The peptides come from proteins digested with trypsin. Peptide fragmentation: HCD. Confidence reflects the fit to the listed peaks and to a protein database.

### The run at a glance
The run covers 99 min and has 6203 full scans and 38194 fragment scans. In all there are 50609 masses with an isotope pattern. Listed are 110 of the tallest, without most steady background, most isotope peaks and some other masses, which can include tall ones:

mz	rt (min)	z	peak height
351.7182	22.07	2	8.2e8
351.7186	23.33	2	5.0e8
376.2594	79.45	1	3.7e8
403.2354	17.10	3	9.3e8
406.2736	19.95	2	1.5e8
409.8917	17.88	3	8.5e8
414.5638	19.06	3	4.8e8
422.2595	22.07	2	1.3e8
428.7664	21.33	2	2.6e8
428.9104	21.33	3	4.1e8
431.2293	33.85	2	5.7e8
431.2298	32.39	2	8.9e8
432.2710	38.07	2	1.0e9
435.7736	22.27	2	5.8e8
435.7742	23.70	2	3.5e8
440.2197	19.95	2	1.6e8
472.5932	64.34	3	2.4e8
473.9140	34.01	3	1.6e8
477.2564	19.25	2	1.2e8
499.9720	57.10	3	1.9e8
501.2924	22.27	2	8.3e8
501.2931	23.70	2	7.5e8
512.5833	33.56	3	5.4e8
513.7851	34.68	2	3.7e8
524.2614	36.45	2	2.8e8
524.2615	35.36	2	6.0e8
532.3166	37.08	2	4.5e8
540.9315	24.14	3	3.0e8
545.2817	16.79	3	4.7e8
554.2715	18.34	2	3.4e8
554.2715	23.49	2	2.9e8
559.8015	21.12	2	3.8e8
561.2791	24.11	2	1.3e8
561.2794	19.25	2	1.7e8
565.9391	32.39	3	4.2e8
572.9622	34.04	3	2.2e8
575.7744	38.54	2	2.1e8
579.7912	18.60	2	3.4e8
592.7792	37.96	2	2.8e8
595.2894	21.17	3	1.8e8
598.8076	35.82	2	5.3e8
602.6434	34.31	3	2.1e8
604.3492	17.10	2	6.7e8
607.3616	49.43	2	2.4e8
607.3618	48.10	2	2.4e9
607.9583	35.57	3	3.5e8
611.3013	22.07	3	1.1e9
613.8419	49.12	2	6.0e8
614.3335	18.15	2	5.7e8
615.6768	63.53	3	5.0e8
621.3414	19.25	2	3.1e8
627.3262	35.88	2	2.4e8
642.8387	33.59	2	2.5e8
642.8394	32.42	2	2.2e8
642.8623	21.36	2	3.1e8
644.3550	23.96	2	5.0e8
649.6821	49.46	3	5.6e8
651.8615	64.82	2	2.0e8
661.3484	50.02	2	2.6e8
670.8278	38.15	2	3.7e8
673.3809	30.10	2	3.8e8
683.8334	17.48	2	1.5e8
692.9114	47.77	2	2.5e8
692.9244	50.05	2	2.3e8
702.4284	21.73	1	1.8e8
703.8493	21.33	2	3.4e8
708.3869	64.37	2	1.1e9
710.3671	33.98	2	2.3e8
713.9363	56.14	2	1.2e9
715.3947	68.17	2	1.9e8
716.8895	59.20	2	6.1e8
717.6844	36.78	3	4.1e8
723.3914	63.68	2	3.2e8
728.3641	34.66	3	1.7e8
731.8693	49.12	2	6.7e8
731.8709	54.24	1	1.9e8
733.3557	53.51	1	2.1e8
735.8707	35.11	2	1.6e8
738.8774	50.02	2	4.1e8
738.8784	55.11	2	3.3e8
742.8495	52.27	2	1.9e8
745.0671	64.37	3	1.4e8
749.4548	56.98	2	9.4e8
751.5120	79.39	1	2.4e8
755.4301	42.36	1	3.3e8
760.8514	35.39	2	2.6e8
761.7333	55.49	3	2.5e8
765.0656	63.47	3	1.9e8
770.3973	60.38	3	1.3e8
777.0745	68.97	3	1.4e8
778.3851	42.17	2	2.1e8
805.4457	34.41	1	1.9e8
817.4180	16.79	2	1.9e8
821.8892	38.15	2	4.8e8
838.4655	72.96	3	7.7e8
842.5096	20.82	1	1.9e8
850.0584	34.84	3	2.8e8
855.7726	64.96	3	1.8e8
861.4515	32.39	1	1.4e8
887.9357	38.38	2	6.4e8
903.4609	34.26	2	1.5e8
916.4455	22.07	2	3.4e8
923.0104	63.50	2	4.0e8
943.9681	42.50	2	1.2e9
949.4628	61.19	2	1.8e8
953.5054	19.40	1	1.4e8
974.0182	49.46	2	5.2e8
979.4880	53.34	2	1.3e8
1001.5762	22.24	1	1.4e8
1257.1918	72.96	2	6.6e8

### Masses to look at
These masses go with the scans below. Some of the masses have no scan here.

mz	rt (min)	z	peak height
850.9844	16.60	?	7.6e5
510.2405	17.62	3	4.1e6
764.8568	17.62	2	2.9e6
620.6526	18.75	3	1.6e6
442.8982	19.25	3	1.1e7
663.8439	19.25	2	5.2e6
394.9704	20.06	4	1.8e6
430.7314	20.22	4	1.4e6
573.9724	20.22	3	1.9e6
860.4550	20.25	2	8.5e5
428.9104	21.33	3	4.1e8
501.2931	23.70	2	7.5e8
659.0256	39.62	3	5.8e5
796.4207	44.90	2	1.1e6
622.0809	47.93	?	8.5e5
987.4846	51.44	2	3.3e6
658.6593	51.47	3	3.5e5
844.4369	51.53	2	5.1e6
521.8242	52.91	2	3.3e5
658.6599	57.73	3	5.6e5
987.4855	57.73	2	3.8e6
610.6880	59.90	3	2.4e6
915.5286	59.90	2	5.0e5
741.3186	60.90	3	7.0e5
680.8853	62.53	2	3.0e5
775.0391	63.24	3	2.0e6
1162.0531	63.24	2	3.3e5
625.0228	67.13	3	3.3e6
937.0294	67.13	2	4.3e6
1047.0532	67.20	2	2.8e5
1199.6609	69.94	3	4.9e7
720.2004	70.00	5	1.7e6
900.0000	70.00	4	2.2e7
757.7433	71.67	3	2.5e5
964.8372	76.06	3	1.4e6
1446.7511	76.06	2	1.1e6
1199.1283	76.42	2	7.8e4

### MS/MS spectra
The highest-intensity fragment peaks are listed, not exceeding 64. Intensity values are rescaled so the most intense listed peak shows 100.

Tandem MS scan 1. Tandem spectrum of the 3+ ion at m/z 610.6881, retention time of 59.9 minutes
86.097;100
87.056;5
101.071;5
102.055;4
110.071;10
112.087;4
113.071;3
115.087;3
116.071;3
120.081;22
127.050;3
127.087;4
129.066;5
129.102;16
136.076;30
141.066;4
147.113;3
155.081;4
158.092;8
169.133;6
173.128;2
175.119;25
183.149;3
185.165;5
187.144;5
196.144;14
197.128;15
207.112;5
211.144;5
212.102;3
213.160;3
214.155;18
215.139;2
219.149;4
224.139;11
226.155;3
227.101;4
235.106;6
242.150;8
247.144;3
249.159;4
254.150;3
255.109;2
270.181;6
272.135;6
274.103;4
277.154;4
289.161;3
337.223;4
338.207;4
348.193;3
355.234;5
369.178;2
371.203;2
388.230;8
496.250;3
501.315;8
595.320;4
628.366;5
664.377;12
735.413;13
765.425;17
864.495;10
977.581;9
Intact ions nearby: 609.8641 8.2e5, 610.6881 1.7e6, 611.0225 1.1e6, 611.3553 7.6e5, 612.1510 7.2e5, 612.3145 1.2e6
Identified fragments:
- y1 +R, 175.119
- y2 +N, 289.161
- y3 +V, 388.230
- y4 +L, 501.315
- y5 +Y, 664.377
- y6 +A, 735.413
- b3 +GDT, 274.103
- b6 +IKL, 628.366
- y1-NH3, 158.092
- y2-NH3, 272.135
- y3-NH3, 371.203
- b4-H2O, 369.178
- int PV-CO, 169.133
- int LP-CO, 183.149
- int LV-CO, 185.165
- int TI-CO, 187.144
- int PV, 197.128
- int AY-CO, 207.112
- int LP, 211.144
- int LV, 213.160
- int TI, 215.139
- int AY, 235.106
- int YL-CO, 249.159
- int PVG, 254.150
- int YL, 277.154
- int IAY, 348.193
- imm(L/I), 86.097
- imm(N), 87.056
- imm(R-NH3), 112.087
- imm(Y), 136.076
Rank 1: GDTIKLPVGTIAYLVNR
Confidence: 0.90
Close rivals: GDTIKLPAGTIVYLVNR - 0.05
The evidence is split between these peptides.
Likely co-fragmented peptide: QLLVGLVSSFR/2 at m/z 609.86, with b2 242.150, b3 355.234, y4 496.250, y5 595.320, y7 765.425, y8 864.495, y9 977.581

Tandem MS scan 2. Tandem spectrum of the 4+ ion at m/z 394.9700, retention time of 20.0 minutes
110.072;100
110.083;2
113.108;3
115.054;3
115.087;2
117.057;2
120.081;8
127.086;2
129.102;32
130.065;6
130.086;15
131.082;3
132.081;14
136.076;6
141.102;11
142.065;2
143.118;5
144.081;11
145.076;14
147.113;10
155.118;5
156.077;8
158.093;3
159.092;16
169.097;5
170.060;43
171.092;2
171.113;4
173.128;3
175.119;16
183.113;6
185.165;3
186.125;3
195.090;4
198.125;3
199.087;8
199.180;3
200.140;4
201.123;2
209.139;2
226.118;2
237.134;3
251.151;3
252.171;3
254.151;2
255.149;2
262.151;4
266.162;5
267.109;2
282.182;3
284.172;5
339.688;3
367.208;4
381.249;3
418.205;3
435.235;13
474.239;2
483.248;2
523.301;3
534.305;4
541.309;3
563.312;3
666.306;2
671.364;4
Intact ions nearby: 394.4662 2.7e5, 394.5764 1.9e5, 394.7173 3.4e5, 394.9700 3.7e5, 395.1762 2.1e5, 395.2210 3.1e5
Identified fragments: no ion series assigned
Rank 1: no reliable match

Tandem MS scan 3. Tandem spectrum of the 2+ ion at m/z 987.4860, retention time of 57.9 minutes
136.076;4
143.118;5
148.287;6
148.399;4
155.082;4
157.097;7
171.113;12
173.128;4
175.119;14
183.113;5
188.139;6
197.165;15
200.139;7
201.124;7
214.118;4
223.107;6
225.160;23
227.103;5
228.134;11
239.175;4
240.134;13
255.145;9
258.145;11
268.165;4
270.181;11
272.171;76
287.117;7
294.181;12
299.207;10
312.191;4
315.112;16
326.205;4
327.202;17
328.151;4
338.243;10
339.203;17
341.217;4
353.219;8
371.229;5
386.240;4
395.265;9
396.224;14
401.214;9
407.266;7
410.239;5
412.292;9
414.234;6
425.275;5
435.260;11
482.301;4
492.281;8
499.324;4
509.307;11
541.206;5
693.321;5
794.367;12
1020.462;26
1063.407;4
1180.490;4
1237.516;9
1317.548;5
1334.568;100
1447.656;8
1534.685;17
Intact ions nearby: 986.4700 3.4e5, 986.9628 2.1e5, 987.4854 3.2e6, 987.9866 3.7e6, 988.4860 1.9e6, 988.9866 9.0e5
Identified fragments:
- y1 +R, 175.119
- y2 +P, 272.171
- y3 +E, 401.214
- y5 +YE, 693.321
- y6 +T, 794.367
- y8 +PE, 1020.462
- y9 +C[Carbamidomethyl], 1180.490
- y10 +G, 1237.516
- y11 +P, 1334.568
- y12 +L, 1447.656
- y13 +S, 1534.685
- b2 +GV, 157.097
- b3 +L, 270.181
- b4 +G, 327.202
- y2-NH3, 255.145
- y11-NH3, 1317.548
- b6-H2O, 509.307
- a4, 299.207
- int LG-CO, 143.118
- int PG, 155.082
- int LG, 171.113
- int LS-CO, 173.128
- int LS-H2O, 183.113
- int LS, 201.124
- int PE, 227.103
- int GLS-H2O, 240.134
- int GLS, 258.145
- int LPG, 268.165
- int PGC[Carbamidomethyl], 315.112
- int PET, 328.151
- int LGLS, 371.229
- int PGC[Carbamidomethyl]PE, 541.206
- imm(Y), 136.076
Rank 1: GVLGLSLPGC[Carbamidomethyl]PETYEEPR
Confidence: 0.99

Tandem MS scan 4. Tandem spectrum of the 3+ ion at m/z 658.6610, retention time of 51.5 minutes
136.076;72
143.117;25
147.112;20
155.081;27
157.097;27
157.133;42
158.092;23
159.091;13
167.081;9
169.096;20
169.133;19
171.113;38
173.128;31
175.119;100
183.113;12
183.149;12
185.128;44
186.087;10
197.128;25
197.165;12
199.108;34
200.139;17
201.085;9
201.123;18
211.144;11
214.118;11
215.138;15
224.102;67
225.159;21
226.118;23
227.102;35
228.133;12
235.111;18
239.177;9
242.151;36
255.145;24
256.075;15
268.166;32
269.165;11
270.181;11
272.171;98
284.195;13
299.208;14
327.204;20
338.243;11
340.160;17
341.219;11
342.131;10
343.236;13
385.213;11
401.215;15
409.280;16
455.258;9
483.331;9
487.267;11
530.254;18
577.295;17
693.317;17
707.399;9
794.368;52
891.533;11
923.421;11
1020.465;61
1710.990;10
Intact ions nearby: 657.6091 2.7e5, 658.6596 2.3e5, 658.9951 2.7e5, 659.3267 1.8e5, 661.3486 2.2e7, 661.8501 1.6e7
The same neutral mass as scan 3, at another charge, but 6 min earlier. Recurring here: scan 3's b3, b4, y1, y2, y3, y5, y6 and y8.
Identified fragments:
- y1 +R, 175.119
- y2 +P, 272.171
- y3 +E, 401.215
- y4 +E, 530.254
- y5 +Y, 693.317
- y6 +T, 794.368
- y7 +E, 923.421
- y8 +P, 1020.465
- b2 +GV, 157.097
- b3 +L, 270.181
- b4 +G, 327.204
- y1-NH3, 158.092
- y2-NH3, 255.145
- a4, 299.208
- int LPG, 268.166
- int LGL, 284.195
- imm(Y), 136.076
Rank 1: GVLGLSLPGC[Carbamidomethyl]PETYEEPR
Confidence: 0.99

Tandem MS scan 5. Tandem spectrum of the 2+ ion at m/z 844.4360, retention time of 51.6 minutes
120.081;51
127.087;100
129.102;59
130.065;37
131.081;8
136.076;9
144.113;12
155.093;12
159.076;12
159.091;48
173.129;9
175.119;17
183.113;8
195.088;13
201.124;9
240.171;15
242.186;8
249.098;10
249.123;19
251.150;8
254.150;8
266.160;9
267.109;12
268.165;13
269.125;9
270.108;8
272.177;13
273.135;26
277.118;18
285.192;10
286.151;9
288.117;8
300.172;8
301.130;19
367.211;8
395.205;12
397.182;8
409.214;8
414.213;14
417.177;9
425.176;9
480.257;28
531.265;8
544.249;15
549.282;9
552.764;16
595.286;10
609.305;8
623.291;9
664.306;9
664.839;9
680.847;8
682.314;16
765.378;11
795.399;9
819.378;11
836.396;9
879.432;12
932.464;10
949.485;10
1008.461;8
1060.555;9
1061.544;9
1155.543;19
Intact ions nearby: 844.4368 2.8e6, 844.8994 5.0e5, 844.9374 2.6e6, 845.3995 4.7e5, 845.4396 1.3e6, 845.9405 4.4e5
Identified fragments: no ion series assigned
Rank 1: not identified

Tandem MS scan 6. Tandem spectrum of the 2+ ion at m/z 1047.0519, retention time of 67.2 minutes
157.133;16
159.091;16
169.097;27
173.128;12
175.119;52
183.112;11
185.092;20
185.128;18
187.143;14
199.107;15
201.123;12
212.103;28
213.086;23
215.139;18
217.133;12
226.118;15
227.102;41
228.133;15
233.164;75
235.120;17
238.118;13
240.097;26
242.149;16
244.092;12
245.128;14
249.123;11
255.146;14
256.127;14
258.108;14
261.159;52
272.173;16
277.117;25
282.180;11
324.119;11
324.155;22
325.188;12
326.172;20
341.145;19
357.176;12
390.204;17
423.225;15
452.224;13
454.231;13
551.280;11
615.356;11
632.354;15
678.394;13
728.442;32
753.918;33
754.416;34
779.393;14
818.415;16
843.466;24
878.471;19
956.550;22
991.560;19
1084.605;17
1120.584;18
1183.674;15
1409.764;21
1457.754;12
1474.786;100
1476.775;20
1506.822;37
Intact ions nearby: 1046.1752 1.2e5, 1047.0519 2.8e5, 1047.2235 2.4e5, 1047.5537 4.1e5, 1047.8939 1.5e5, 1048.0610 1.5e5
Identified fragments:
- y1 +R, 175.119
- y3 +YN, 452.224
- y5 +II, 678.394
- y7 +AE, 878.471
- y8 +I, 991.560
- y13, 1474.786
- b2 +LF, 261.159
- b3 +E, 390.204
- y13-NH3, 1457.754
- a2, 233.164
- int TPG-H2O, 238.118
- int TPG, 256.127
- int TPGT, 357.176
Rank 1: LFEQTPGTVEIAEIIYNR
Confidence: 0.99

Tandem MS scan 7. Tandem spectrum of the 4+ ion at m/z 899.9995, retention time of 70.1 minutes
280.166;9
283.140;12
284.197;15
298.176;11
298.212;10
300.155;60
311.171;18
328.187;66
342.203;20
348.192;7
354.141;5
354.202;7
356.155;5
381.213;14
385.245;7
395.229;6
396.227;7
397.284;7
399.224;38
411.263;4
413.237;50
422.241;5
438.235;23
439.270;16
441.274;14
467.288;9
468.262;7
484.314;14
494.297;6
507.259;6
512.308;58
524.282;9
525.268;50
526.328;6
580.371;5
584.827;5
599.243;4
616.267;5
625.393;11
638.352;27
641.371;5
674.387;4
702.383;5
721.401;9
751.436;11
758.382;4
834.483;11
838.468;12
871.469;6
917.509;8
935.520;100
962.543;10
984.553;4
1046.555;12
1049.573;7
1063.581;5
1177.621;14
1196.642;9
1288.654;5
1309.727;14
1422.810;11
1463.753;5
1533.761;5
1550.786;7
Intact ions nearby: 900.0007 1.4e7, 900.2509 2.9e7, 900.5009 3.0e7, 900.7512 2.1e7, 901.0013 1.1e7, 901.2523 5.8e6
Identified fragments:
- y3 +FSK, 381.213
- y4 +G, 438.235
- y5 +S, 525.268
- y6 +L, 638.352
- y7 +L, 751.436
- y8 +S, 838.468
- y9 +P, 935.520
- y9++, 468.262
- y10 +Q, 1063.581
- y11 +N, 1177.621
- y14 +GTQ, 1463.753
- y15 +S, 1550.786
- b3 +VLD, 328.187
- b4 +L, 441.274
- b5 +A, 512.308
- b6 +I, 625.393
- y5-H2O, 507.259
- y9-H2O, 917.509
- y10-NH3, 1046.555
- y12-NH3, 1288.654
- y15-NH3, 1533.761
- b5-H2O, 494.297
- a5, 484.314
- int PSL-H2O, 280.166
- int PGQ, 283.140
- int PSL, 298.176
- int LAI, 298.212
- int DLA, 300.155
- int PVN, 311.171
- int LDL, 342.203
- int SFL, 348.192
- int PGQL, 396.227
- int PSLL, 411.263
- int LDLA, 413.237
- int PVNK, 439.270
- int PGQLQ, 524.282
Rank 1: VLDLAIPVNKPGQLQSFLLSGTQNQPSLLSGFSK
Confidence: 0.90

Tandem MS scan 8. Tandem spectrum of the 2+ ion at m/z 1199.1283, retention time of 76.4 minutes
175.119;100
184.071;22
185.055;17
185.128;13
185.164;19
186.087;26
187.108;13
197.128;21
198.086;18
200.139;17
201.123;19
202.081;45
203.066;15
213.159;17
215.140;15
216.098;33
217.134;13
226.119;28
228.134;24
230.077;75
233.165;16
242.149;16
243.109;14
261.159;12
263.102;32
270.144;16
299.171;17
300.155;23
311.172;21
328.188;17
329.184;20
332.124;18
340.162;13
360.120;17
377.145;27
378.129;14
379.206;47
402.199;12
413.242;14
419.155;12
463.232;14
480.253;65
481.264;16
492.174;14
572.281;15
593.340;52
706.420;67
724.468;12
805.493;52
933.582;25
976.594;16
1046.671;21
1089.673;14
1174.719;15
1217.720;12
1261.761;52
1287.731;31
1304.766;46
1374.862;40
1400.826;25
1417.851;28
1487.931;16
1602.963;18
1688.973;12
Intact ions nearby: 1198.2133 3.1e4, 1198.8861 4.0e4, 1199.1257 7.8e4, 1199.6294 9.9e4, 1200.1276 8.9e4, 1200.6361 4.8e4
Identified fragments: no ion series assigned
Rank 1: no peptide assigned

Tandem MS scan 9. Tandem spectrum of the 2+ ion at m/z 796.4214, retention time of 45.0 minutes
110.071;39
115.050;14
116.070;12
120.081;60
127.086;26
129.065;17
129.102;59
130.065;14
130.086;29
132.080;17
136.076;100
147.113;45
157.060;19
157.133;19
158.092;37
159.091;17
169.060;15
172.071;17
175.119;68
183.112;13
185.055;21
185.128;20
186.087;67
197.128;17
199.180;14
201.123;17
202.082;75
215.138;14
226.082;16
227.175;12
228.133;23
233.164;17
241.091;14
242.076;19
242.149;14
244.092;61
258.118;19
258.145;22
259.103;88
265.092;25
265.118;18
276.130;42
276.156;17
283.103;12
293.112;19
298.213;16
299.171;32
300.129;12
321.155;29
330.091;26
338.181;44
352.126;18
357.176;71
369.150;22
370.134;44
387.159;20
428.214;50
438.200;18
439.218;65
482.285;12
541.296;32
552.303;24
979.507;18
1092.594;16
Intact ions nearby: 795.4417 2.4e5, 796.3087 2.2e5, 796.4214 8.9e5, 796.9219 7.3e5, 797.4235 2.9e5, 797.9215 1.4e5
Identified fragments:
- y1 +K, 147.113
- y2 +E, 276.156
- y3 +Y, 439.218
- y4 +I, 552.303
- y8, 979.507
- y9 +L, 1092.594
- b2 +SN, 202.082
- b3 +G, 259.103
- b4 +Q, 387.159
- y1-H2O, 129.102
- y1-NH3, 130.086
- y2-H2O, 258.145
- b2-NH3, 185.055
- b3-H2O, 241.091
- b3-NH3, 242.076
- b4-H2O, 369.150
- b4-NH3, 370.134
- int ILA, 298.213
- int GQI, 299.171
- int NGQ, 300.129
- int INE, 357.176
- int AINE, 428.214
- imm(Y), 136.076
Rank 1: SNGQILAINEIYEK
Confidence: 0.99

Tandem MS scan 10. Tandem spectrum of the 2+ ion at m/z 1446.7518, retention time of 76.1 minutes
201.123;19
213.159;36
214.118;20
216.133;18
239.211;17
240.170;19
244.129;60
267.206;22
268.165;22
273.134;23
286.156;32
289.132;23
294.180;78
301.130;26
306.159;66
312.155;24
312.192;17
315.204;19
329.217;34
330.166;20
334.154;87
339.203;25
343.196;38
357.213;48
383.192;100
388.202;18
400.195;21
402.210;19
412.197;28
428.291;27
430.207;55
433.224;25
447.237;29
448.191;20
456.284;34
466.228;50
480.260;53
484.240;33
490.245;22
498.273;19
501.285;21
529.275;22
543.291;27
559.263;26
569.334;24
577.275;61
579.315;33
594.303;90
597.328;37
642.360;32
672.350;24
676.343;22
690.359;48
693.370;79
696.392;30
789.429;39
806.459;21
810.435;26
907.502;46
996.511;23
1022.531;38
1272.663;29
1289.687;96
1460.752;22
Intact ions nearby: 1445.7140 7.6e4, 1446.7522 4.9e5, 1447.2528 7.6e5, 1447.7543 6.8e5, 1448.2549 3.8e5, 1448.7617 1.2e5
Identified fragments:
- y2 +FK, 294.180
- y3 +W, 480.260
- y4 +N, 594.303
- y5 +V, 693.370
- y6 +I, 806.459
- y7 +T, 907.502
- y8 +D, 1022.531
- y11 +PGI, 1289.687
- y13 +GN, 1460.752
- b2 +VL, 213.159
- b4 +SG, 357.213
- b5 +V, 456.284
- b6 +W, 642.360
- b7 +F, 789.429
- y4-NH3, 577.275
- y5-NH3, 676.343
- y11-NH3, 1272.663
- b4-H2O, 339.203
- a4, 329.217
- int GGV, 214.118
- int SGV, 244.129
- int PGI, 268.165
- int IDT-H2O, 312.155
- int IDT, 330.166
- int PGID, 383.192
- int VNW, 400.195
- int SGVW, 430.207
- int VWF, 433.224
- int WFL, 447.237
- int PGIDT, 484.240
- int GVWF, 490.245
Rank 1: VLSGVWFLSTGGVEGNPGIDTIVNWFK
Confidence: 0.99

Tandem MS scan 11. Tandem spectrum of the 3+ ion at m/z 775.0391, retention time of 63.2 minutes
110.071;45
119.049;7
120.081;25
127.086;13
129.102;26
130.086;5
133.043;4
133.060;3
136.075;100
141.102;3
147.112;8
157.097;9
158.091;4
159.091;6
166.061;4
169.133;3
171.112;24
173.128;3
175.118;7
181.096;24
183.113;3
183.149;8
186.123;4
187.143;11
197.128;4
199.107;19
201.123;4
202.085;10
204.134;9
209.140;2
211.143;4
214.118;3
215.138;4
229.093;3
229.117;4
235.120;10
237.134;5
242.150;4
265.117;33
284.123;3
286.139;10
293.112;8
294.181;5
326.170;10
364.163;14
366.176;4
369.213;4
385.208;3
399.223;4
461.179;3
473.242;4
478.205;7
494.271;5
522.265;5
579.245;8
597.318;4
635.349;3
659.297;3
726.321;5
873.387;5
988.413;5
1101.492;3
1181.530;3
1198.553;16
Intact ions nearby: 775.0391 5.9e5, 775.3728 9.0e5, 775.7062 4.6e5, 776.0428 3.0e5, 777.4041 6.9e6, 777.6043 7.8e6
Identified fragments:
- y1 +K, 147.112
- y2 +G, 204.134
- y3 +C[Carbamidomethyl], 364.163
- y4 +N, 478.205
- y6 +FT, 726.321
- y7 +F, 873.387
- y8 +D, 988.413
- y9 +L, 1101.492
- y10 +P, 1198.553
- b2 +YE, 293.112
- y1-H2O, 129.102
- y1-NH3, 130.086
- y2-H2O, 186.123
- y4-NH3, 461.179
- y10-NH3, 1181.530
- y11-H2O++, 659.297
- a2, 265.117
- int GV, 157.097
- int IG, 171.112
- int PT-H2O, 181.096
- int PL-CO, 183.149
- int TI-CO, 187.143
- int TI-H2O, 197.128
- int PT, 199.107
- int VE-CO, 201.123
- int VH-CO, 209.140
- int PL, 211.143
- int TI, 215.138
- int VE, 229.117
- int HP, 235.120
- int VH, 237.134
- int GVE, 286.139
- int PLD, 326.170
- int EVH, 366.176
- int PTIG, 369.213
- int GVEV, 385.208
- int IGVE, 399.223
- int PTIGVE, 597.318
- imm(H), 110.071
- imm(F), 120.081
- imm(C(cam)), 133.043
- imm(Y), 136.075
Rank 1: YEPTIGVEVHPLDFFTNC[Carbamidomethyl]GK
Confidence: 0.99

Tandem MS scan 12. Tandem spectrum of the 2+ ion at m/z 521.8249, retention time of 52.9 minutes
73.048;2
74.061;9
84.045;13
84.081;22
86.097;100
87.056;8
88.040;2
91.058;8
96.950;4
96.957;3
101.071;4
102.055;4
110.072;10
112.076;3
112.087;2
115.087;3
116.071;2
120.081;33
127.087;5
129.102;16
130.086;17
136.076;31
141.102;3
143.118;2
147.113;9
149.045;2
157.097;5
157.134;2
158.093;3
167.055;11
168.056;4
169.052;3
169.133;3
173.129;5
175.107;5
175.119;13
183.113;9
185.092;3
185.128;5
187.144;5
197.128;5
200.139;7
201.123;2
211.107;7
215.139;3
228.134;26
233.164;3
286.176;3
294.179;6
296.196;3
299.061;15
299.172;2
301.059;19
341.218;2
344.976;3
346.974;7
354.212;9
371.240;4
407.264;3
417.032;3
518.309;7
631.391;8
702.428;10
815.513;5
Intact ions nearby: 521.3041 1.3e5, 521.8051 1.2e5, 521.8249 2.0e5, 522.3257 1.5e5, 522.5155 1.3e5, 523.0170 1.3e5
Identified fragments:
- y1 +R, 175.119
- y3 +PV, 371.240
- y4 +F, 518.309
- y5 +L, 631.391
- y6 +A, 702.428
- y7 +I, 815.513
- b2 +LN, 228.134
- b3 +I, 341.218
- y1-NH3, 158.093
- y3-NH3, 354.212
- b2-NH3, 211.107
- a2, 200.139
- int IA-CO, 157.134
- int PV-CO, 169.133
- int IA, 185.128
- int PV, 197.128
- int NIA, 299.172
- imm(L/I), 86.097
- imm(N), 87.056
- imm(R-NH3), 112.087
- imm(F), 120.081
Rank 1: LNIALFPVR
Confidence: 0.50
Close rivals: LNLALFPVR - 0.50
Mass alone cannot separate the I and L versions.

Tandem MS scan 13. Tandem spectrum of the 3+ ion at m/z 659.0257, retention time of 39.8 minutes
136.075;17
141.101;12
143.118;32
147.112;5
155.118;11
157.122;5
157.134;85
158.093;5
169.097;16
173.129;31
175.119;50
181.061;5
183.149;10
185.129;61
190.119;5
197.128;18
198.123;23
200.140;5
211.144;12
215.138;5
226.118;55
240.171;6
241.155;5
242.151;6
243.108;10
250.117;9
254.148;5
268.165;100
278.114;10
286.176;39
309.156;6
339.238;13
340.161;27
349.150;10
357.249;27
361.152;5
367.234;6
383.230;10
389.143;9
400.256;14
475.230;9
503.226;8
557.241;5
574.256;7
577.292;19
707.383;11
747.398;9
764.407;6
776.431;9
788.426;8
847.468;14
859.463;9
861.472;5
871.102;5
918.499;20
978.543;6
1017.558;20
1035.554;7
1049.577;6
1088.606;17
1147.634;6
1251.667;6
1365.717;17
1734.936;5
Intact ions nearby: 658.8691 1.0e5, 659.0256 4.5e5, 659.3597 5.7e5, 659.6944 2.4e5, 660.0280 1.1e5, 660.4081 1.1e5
Identified fragments: no ion series assigned
Rank 1: no confident match

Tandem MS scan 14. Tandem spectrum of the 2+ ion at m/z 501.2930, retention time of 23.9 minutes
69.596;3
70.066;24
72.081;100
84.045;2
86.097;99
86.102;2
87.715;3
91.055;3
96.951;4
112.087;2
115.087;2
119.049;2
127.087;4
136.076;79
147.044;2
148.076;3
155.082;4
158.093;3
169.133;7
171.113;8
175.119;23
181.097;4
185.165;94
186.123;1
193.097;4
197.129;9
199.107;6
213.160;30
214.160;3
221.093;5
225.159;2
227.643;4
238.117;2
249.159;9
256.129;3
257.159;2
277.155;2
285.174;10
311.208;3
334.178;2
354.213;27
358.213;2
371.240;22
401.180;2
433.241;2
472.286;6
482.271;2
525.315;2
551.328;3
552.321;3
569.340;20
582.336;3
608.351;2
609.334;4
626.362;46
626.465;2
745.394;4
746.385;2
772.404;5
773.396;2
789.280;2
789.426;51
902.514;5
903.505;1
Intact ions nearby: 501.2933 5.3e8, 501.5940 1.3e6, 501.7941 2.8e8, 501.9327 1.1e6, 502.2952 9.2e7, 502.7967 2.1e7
Identified fragments:
- y1 +R, 175.119
- y3 +PV, 371.240
- y4 +T, 472.286
- y5 +P, 569.340
- y5++, 285.174
- y6 +G, 626.362
- y7 +Y, 789.426
- y8 +L, 902.514
- b2 +VL, 213.160
- b4 +YG, 433.241
- y1-NH3, 158.093
- y2-NH3, 257.159
- y3-NH3, 354.213
- y4-H2O++, 227.643
- y5-H2O, 551.328
- y6-H2O, 608.351
- y6-NH3, 609.334
- y7-NH3, 772.404
- b3-H2O, 358.213
- a2, 185.165
- int GP-CO, 127.087
- int GP, 155.082
- int PV-CO, 169.133
- int PT-CO, 171.113
- int PT-H2O, 181.097
- int YG-CO, 193.097
- int PV, 197.129
- int PT, 199.107
- int YG, 221.093
- int GPT-H2O, 238.117
- int LY-CO, 249.159
- int GPT, 256.129
- int LY, 277.155
- int LYG, 334.178
- imm(P), 70.066
- imm(V), 72.081
- imm(L/I), 86.097
- imm(R-NH3), 112.087
- imm(Y), 136.076
Rank 1: VLYGPTPVR
Confidence: 0.99

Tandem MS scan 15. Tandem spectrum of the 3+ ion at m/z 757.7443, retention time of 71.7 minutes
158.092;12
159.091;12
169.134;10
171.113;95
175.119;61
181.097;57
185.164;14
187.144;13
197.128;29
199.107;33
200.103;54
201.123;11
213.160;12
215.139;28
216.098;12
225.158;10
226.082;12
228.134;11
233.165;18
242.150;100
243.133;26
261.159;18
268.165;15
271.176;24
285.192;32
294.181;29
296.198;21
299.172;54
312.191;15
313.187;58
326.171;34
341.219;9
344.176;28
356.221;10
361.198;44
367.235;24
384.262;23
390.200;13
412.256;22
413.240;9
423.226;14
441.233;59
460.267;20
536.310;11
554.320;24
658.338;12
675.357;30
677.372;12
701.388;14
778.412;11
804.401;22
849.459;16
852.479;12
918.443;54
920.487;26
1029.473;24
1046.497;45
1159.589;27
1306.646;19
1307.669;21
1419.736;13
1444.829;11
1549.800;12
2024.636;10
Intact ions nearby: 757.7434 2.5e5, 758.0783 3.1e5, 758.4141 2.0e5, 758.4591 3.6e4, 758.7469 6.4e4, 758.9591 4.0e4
Identified fragments:
- y1 +R, 175.119
- y2 +W, 361.198
- y3 +V, 460.267
- y5 +NT, 675.357
- y6 +E, 804.401
- y7 +N, 918.443
- y8 +Q, 1046.497
- y9 +L, 1159.589
- y10 +F, 1306.646
- y11 +L, 1419.736
- b2 +LG, 171.113
- b3 +A, 242.150
- b4 +A, 313.187
- b5 +V, 412.256
- b9, 852.479
- y1-NH3, 158.092
- y2-NH3, 344.176
- y8-NH3, 1029.473
- a4, 285.192
- a5, 384.262
- int VP-CO, 169.134
- int PT-H2O, 181.097
- int TI-CO, 187.144
- int VP, 197.128
- int PT, 199.107
- int GAA, 200.103
- int TV, 201.123
- int TI, 215.139
- int NT, 216.098
- int LF-CO, 233.165
- int IE, 243.133
- int LF, 261.159
- int AVP, 268.165
- int PTI-H2O, 294.181
- int GAAV, 299.172
- int PTI, 312.191
- int IEL, 356.221
- int ELF, 390.200
- int PTIE, 441.233
- int PTIEL, 554.320
- int PTIELF, 701.388
- imm(W), 159.091
Rank 1: LGAAVPTIELFLQNENTVWR
Confidence: 0.99

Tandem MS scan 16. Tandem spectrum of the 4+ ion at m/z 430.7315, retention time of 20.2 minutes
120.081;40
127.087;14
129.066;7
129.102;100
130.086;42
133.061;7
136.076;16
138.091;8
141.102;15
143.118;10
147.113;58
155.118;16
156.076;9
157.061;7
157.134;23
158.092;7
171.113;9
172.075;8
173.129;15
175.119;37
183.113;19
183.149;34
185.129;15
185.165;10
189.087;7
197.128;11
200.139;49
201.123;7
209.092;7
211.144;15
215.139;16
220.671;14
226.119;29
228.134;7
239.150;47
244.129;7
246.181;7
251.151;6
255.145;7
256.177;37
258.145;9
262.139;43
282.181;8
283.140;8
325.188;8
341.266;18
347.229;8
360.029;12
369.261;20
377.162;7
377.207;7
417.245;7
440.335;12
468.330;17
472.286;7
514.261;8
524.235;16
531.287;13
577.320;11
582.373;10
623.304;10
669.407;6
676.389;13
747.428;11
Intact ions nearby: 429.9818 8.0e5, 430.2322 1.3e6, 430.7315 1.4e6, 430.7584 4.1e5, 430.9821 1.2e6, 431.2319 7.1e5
Identified fragments:
- y1 +K, 147.113
- y2 +D, 262.139
- y3++ +D, 189.087
- y4 +F, 524.235
- y5 +V, 623.304
- b2 +VR, 256.177
- b3 +I, 369.261
- b4 +V, 468.330
- b5 +N, 582.373
- b6 +S, 669.407
- y1-H2O, 129.102
- y1-NH3, 130.086
- y2-H2O, 244.129
- b2-NH3, 239.150
- b2-NH3++, 120.081
- a3, 341.266
- a4, 440.335
Rank 1: VRIVNSEGNKVFDDK
Confidence: 0.99

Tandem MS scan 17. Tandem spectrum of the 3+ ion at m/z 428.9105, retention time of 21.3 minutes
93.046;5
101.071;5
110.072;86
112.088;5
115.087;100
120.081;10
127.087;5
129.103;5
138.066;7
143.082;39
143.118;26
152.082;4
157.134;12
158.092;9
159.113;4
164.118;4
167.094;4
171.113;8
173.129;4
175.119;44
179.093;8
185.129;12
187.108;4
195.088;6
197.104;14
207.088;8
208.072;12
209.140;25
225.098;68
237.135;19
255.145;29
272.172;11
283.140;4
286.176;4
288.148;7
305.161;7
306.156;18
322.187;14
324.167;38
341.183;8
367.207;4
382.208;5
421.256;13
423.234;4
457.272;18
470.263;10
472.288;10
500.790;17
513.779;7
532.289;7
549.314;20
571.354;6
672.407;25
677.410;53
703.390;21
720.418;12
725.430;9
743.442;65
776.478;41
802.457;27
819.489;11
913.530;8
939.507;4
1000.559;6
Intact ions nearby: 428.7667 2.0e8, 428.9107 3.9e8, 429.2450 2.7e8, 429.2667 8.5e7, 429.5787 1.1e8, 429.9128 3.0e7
Identified fragments: no ion series assigned
Rank 1: unknown

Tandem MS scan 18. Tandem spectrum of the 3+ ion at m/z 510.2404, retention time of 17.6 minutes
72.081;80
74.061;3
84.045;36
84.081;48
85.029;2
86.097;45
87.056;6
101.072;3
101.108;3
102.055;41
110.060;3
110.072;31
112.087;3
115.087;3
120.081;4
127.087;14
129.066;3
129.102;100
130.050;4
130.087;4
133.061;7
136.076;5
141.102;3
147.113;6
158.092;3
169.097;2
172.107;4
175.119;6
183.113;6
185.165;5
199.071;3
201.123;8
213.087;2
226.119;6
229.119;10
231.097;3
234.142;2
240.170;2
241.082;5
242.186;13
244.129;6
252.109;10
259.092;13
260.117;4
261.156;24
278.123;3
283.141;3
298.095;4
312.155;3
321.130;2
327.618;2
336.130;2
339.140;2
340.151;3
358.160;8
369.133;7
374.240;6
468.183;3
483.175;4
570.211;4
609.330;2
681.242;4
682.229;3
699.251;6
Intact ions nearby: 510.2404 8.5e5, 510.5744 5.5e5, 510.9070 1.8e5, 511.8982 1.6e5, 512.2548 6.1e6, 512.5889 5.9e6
Identified fragments:
- y1 +N, 133.061
- y2 +K, 261.156
- y3 +I, 374.240
- b3 +AC[Carbamidomethyl]H, 369.133
- b4 +N, 483.175
- b5 +S, 570.211
- b6 +E, 699.251
- y2-NH3, 244.129
- b6-H2O, 681.242
- b6-NH3, 682.229
- int HNS-H2O, 321.130
- int HNS, 339.140
- int EVE-H2O, 340.151
- int EVE, 358.160
- int HNSE, 468.183
- imm(V), 72.081
- imm(E-H2O), 84.045
- imm(K-NH3), 84.081
- imm(L/I), 86.097
- imm(N), 87.056
- imm(K), 101.108
- imm(E), 102.055
- imm(H), 110.072
Rank 1: AC[Carbamidomethyl]HNSEVEEVIKN
Confidence: 0.99

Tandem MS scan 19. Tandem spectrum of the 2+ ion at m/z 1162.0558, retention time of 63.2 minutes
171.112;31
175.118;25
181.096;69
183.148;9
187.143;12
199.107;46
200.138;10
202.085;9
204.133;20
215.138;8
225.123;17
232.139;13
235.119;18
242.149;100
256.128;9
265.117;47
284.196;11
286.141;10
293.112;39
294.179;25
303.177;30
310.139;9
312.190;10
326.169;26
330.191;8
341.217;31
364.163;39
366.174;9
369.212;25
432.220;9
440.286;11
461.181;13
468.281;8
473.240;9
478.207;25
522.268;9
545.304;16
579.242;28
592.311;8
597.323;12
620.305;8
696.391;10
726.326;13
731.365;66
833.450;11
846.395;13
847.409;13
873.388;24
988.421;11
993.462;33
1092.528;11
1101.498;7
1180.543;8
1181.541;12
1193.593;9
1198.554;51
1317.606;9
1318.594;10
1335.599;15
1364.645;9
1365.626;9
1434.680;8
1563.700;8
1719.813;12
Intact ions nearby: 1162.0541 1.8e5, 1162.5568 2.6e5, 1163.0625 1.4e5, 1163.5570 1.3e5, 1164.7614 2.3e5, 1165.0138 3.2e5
Same neutral mass as scan 11, at another charge and at about the same time. Shared peaks include scan 11's y2, y3, y4, y6, y7, y8, y9 and y10.
Identified fragments:
- y2 +GK, 204.133
- y3 +C[Carbamidomethyl], 364.163
- y4 +N, 478.207
- y6 +FT, 726.326
- y7 +F, 873.388
- y8 +D, 988.421
- y9 +L, 1101.498
- y10 +P, 1198.554
- y11 +H, 1335.599
- y12 +V, 1434.680
- y15 +GVE, 1719.813
- b2 +YE, 293.112
- y4-NH3, 461.181
- y10-H2O, 1180.543
- y11-H2O, 1317.606
- y11-NH3, 1318.594
- a2, 265.117
- int GVE, 286.141
- int PTI-H2O, 294.179
- int PTI, 312.190
- int PLD, 326.169
- int EVH, 366.174
- int PTIG, 369.212
- int PTIGV, 468.281
- int PLDF, 473.240
- int PTIGVE, 597.323
- int PLDFF, 620.305
Rank 1: YEPTIGVEVHPLDFFTNC[Carbamidomethyl]GK
Confidence: 0.99

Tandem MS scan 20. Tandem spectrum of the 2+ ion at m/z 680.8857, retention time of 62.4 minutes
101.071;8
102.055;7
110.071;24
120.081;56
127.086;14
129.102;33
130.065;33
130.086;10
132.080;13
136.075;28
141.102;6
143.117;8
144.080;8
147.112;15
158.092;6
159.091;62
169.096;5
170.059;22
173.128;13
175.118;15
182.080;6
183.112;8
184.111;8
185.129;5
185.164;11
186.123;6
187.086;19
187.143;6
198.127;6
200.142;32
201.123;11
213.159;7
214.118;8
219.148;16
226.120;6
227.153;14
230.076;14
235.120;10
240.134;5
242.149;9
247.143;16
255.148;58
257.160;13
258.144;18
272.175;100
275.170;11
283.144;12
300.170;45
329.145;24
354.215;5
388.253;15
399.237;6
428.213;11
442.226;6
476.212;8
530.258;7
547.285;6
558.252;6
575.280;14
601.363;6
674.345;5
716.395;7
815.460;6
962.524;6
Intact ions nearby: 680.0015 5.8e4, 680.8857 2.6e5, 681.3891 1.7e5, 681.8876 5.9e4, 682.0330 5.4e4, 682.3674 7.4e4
Identified fragments:
- y1 +K, 147.112
- y2 +Q, 275.170
- y3 +I, 388.253
- y5 +NV, 601.363
- y6 +D, 716.395
- y7 +V, 815.460
- y8 +F, 962.524
- b2 +WL, 300.170
- b3 +V, 399.237
- y1-H2O, 129.102
- y1-NH3, 130.086
- y2-H2O, 257.160
- y2-NH3, 258.144
- a2, 272.175
- int VDN, 329.145
- int VDNV, 428.213
- int DNVI, 442.226
- int FVDN, 476.212
- imm(Q), 101.071
- imm(F), 120.081
- imm(W), 159.091
Rank 1: WLVFVDNVIQK
Confidence: 0.99

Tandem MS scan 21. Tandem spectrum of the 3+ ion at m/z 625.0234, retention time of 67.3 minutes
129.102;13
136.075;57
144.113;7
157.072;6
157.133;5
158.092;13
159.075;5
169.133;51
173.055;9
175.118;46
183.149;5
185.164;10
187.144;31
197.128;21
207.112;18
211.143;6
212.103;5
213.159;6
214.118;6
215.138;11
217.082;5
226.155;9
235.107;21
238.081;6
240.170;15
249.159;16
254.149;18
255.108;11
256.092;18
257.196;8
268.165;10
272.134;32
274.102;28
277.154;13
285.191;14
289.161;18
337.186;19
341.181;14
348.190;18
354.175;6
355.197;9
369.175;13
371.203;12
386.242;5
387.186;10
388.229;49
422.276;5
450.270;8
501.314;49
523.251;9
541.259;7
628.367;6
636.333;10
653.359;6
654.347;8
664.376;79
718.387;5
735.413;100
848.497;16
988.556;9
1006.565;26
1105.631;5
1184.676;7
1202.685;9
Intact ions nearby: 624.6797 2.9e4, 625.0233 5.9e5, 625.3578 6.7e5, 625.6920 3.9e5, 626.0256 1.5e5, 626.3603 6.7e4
Relative to scan 1, this peptide measures about 43.01 Da heavier. Shared peaks include scan 1's b3, y1, y2, y3, y4, y5 and y6.
Identified fragments:
- y1 +R, 175.118
- y2 +N, 289.161
- y3 +V, 388.229
- y4 +L, 501.314
- y5 +Y, 664.376
- y6 +A, 735.413
- y7 +I, 848.497
- y9 +GT, 1006.565
- y10 +V, 1105.631
- y11 +P, 1202.685
- b2 +GD, 173.055
- b3 +T, 274.102
- b4 +I, 387.186
- y1-NH3, 158.092
- y2-NH3, 272.134
- y3-NH3, 371.203
- y6-NH3, 718.387
- y9-H2O, 988.556
- y11-H2O, 1184.676
- b3-H2O, 256.092
- b4-H2O, 369.175
- b5-NH3, 541.259
- b6-H2O, 653.359
- b6-NH3, 654.347
- int GT, 159.075
- int PV-CO, 169.133
- int LP-CO, 183.149
- int LV-CO, 185.164
- int TI-CO, 187.144
- int PV, 197.128
- int AY-CO, 207.112
- int LP, 211.143
- int LV, 213.159
- int VN, 214.118
- int TI, 215.138
- int DT, 217.082
- int AY, 235.107
- int YL-CO, 249.159
- int PVG, 254.149
- int IK[Carbamyl]-CO, 257.196
- int YL, 277.154
- int IK[Carbamyl], 285.191
- int IAY, 348.190
- int PVGT, 355.197
- int TIK[Carbamyl], 386.242
- imm(Y), 136.075
Rank 1: GDTIK[Carbamyl]LPVGTIAYLVNR
Confidence: 0.90

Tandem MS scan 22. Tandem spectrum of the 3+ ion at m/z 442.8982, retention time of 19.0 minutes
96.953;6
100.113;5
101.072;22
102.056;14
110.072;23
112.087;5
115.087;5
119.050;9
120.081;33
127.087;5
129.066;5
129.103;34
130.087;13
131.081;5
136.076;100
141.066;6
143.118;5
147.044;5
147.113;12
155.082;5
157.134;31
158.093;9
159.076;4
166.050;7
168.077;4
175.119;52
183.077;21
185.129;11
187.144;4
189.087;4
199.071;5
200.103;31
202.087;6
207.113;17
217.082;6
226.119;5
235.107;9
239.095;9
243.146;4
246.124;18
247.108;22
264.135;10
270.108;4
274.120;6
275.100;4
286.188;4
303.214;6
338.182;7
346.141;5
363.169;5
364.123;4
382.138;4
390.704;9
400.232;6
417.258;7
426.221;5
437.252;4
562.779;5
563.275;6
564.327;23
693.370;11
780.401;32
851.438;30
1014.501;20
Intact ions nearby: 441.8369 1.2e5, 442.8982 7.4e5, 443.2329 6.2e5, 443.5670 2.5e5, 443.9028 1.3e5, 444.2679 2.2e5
Identified fragments:
- y1 +R, 175.119
- y2 +K, 303.214
- y3 +N, 417.258
- y4 +F, 564.327
- y5 +E, 693.370
- y6 +S, 780.401
- y6++, 390.704
- y7 +A, 851.438
- y7++, 426.221
- y8 +Y, 1014.501
- b2 +IA, 185.129
- y1-NH3, 158.093
- y2-NH3, 286.188
- y3-NH3, 400.232
- y5-H2O++, 338.182
- y9-H2O++, 562.779
- y9-NH3++, 563.275
- a2, 157.134
- int AS-CO, 131.081
- int AS-H2O, 141.066
- int AS, 159.076
- int SE-CO, 189.087
- int SE-H2O, 199.071
- int AQ, 200.103
- int YA-CO, 207.113
- int SE, 217.082
- int YA, 235.107
- int NK, 243.146
- int AQY, 363.169
- imm(Q), 101.072
- imm(E), 102.056
- imm(R-NH3), 112.087
- imm(F), 120.081
- imm(Y), 136.076
Rank 1: IAQYASEFNKR
Confidence: 0.99

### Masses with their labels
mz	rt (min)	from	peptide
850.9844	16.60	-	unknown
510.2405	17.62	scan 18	AC[Carbamidomethyl]HNSEVEEVIKN
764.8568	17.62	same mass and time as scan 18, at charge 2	AC[Carbamidomethyl]HNSEVEEVIKN
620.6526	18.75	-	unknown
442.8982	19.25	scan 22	IAQYASEFNKR
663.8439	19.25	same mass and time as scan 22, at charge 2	IAQYASEFNKR
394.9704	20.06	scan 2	unknown
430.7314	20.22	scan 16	VRIVNSEGNKVFDDK
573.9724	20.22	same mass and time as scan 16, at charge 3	VRIVNSEGNKVFDDK
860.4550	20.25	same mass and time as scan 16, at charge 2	VRIVNSEGNKVFDDK
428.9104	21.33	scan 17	unknown
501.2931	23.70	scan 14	VLYGPTPVR
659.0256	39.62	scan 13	unknown
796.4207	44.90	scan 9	SNGQILAINEIYEK
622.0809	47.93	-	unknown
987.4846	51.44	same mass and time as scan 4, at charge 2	GVLGLSLPGC[Carbamidomethyl]PETYEEPR
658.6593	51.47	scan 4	GVLGLSLPGC[Carbamidomethyl]PETYEEPR
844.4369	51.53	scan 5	unknown
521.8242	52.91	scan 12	LNIALFPVR (I or L uncertain)
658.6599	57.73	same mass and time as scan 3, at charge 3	GVLGLSLPGC[Carbamidomethyl]PETYEEPR
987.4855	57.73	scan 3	GVLGLSLPGC[Carbamidomethyl]PETYEEPR
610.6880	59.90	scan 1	GDTIKLPVGTIAYLVNR
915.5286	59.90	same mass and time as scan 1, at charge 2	GDTIKLPVGTIAYLVNR
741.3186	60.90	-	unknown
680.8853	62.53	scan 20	WLVFVDNVIQK
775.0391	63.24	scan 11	YEPTIGVEVHPLDFFTNC[Carbamidomethyl]GK
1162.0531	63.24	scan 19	YEPTIGVEVHPLDFFTNC[Carbamidomethyl]GK
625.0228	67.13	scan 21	GDTIK[Carbamyl]LPVGTIAYLVNR
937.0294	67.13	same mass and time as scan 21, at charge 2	GDTIK[Carbamyl]LPVGTIAYLVNR
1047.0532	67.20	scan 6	LFEQTPGTVEIAEIIYNR
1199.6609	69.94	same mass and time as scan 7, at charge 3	VLDLAIPVNKPGQLQSFLLSGTQNQPSLLSGFSK
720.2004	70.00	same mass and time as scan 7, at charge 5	VLDLAIPVNKPGQLQSFLLSGTQNQPSLLSGFSK
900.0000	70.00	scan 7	VLDLAIPVNKPGQLQSFLLSGTQNQPSLLSGFSK
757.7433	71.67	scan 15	LGAAVPTIELFLQNENTVWR
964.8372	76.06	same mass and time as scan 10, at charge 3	VLSGVWFLSTGGVEGNPGIDTIVNWFK
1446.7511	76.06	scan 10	VLSGVWFLSTGGVEGNPGIDTIVNWFK
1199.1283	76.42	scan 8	unknown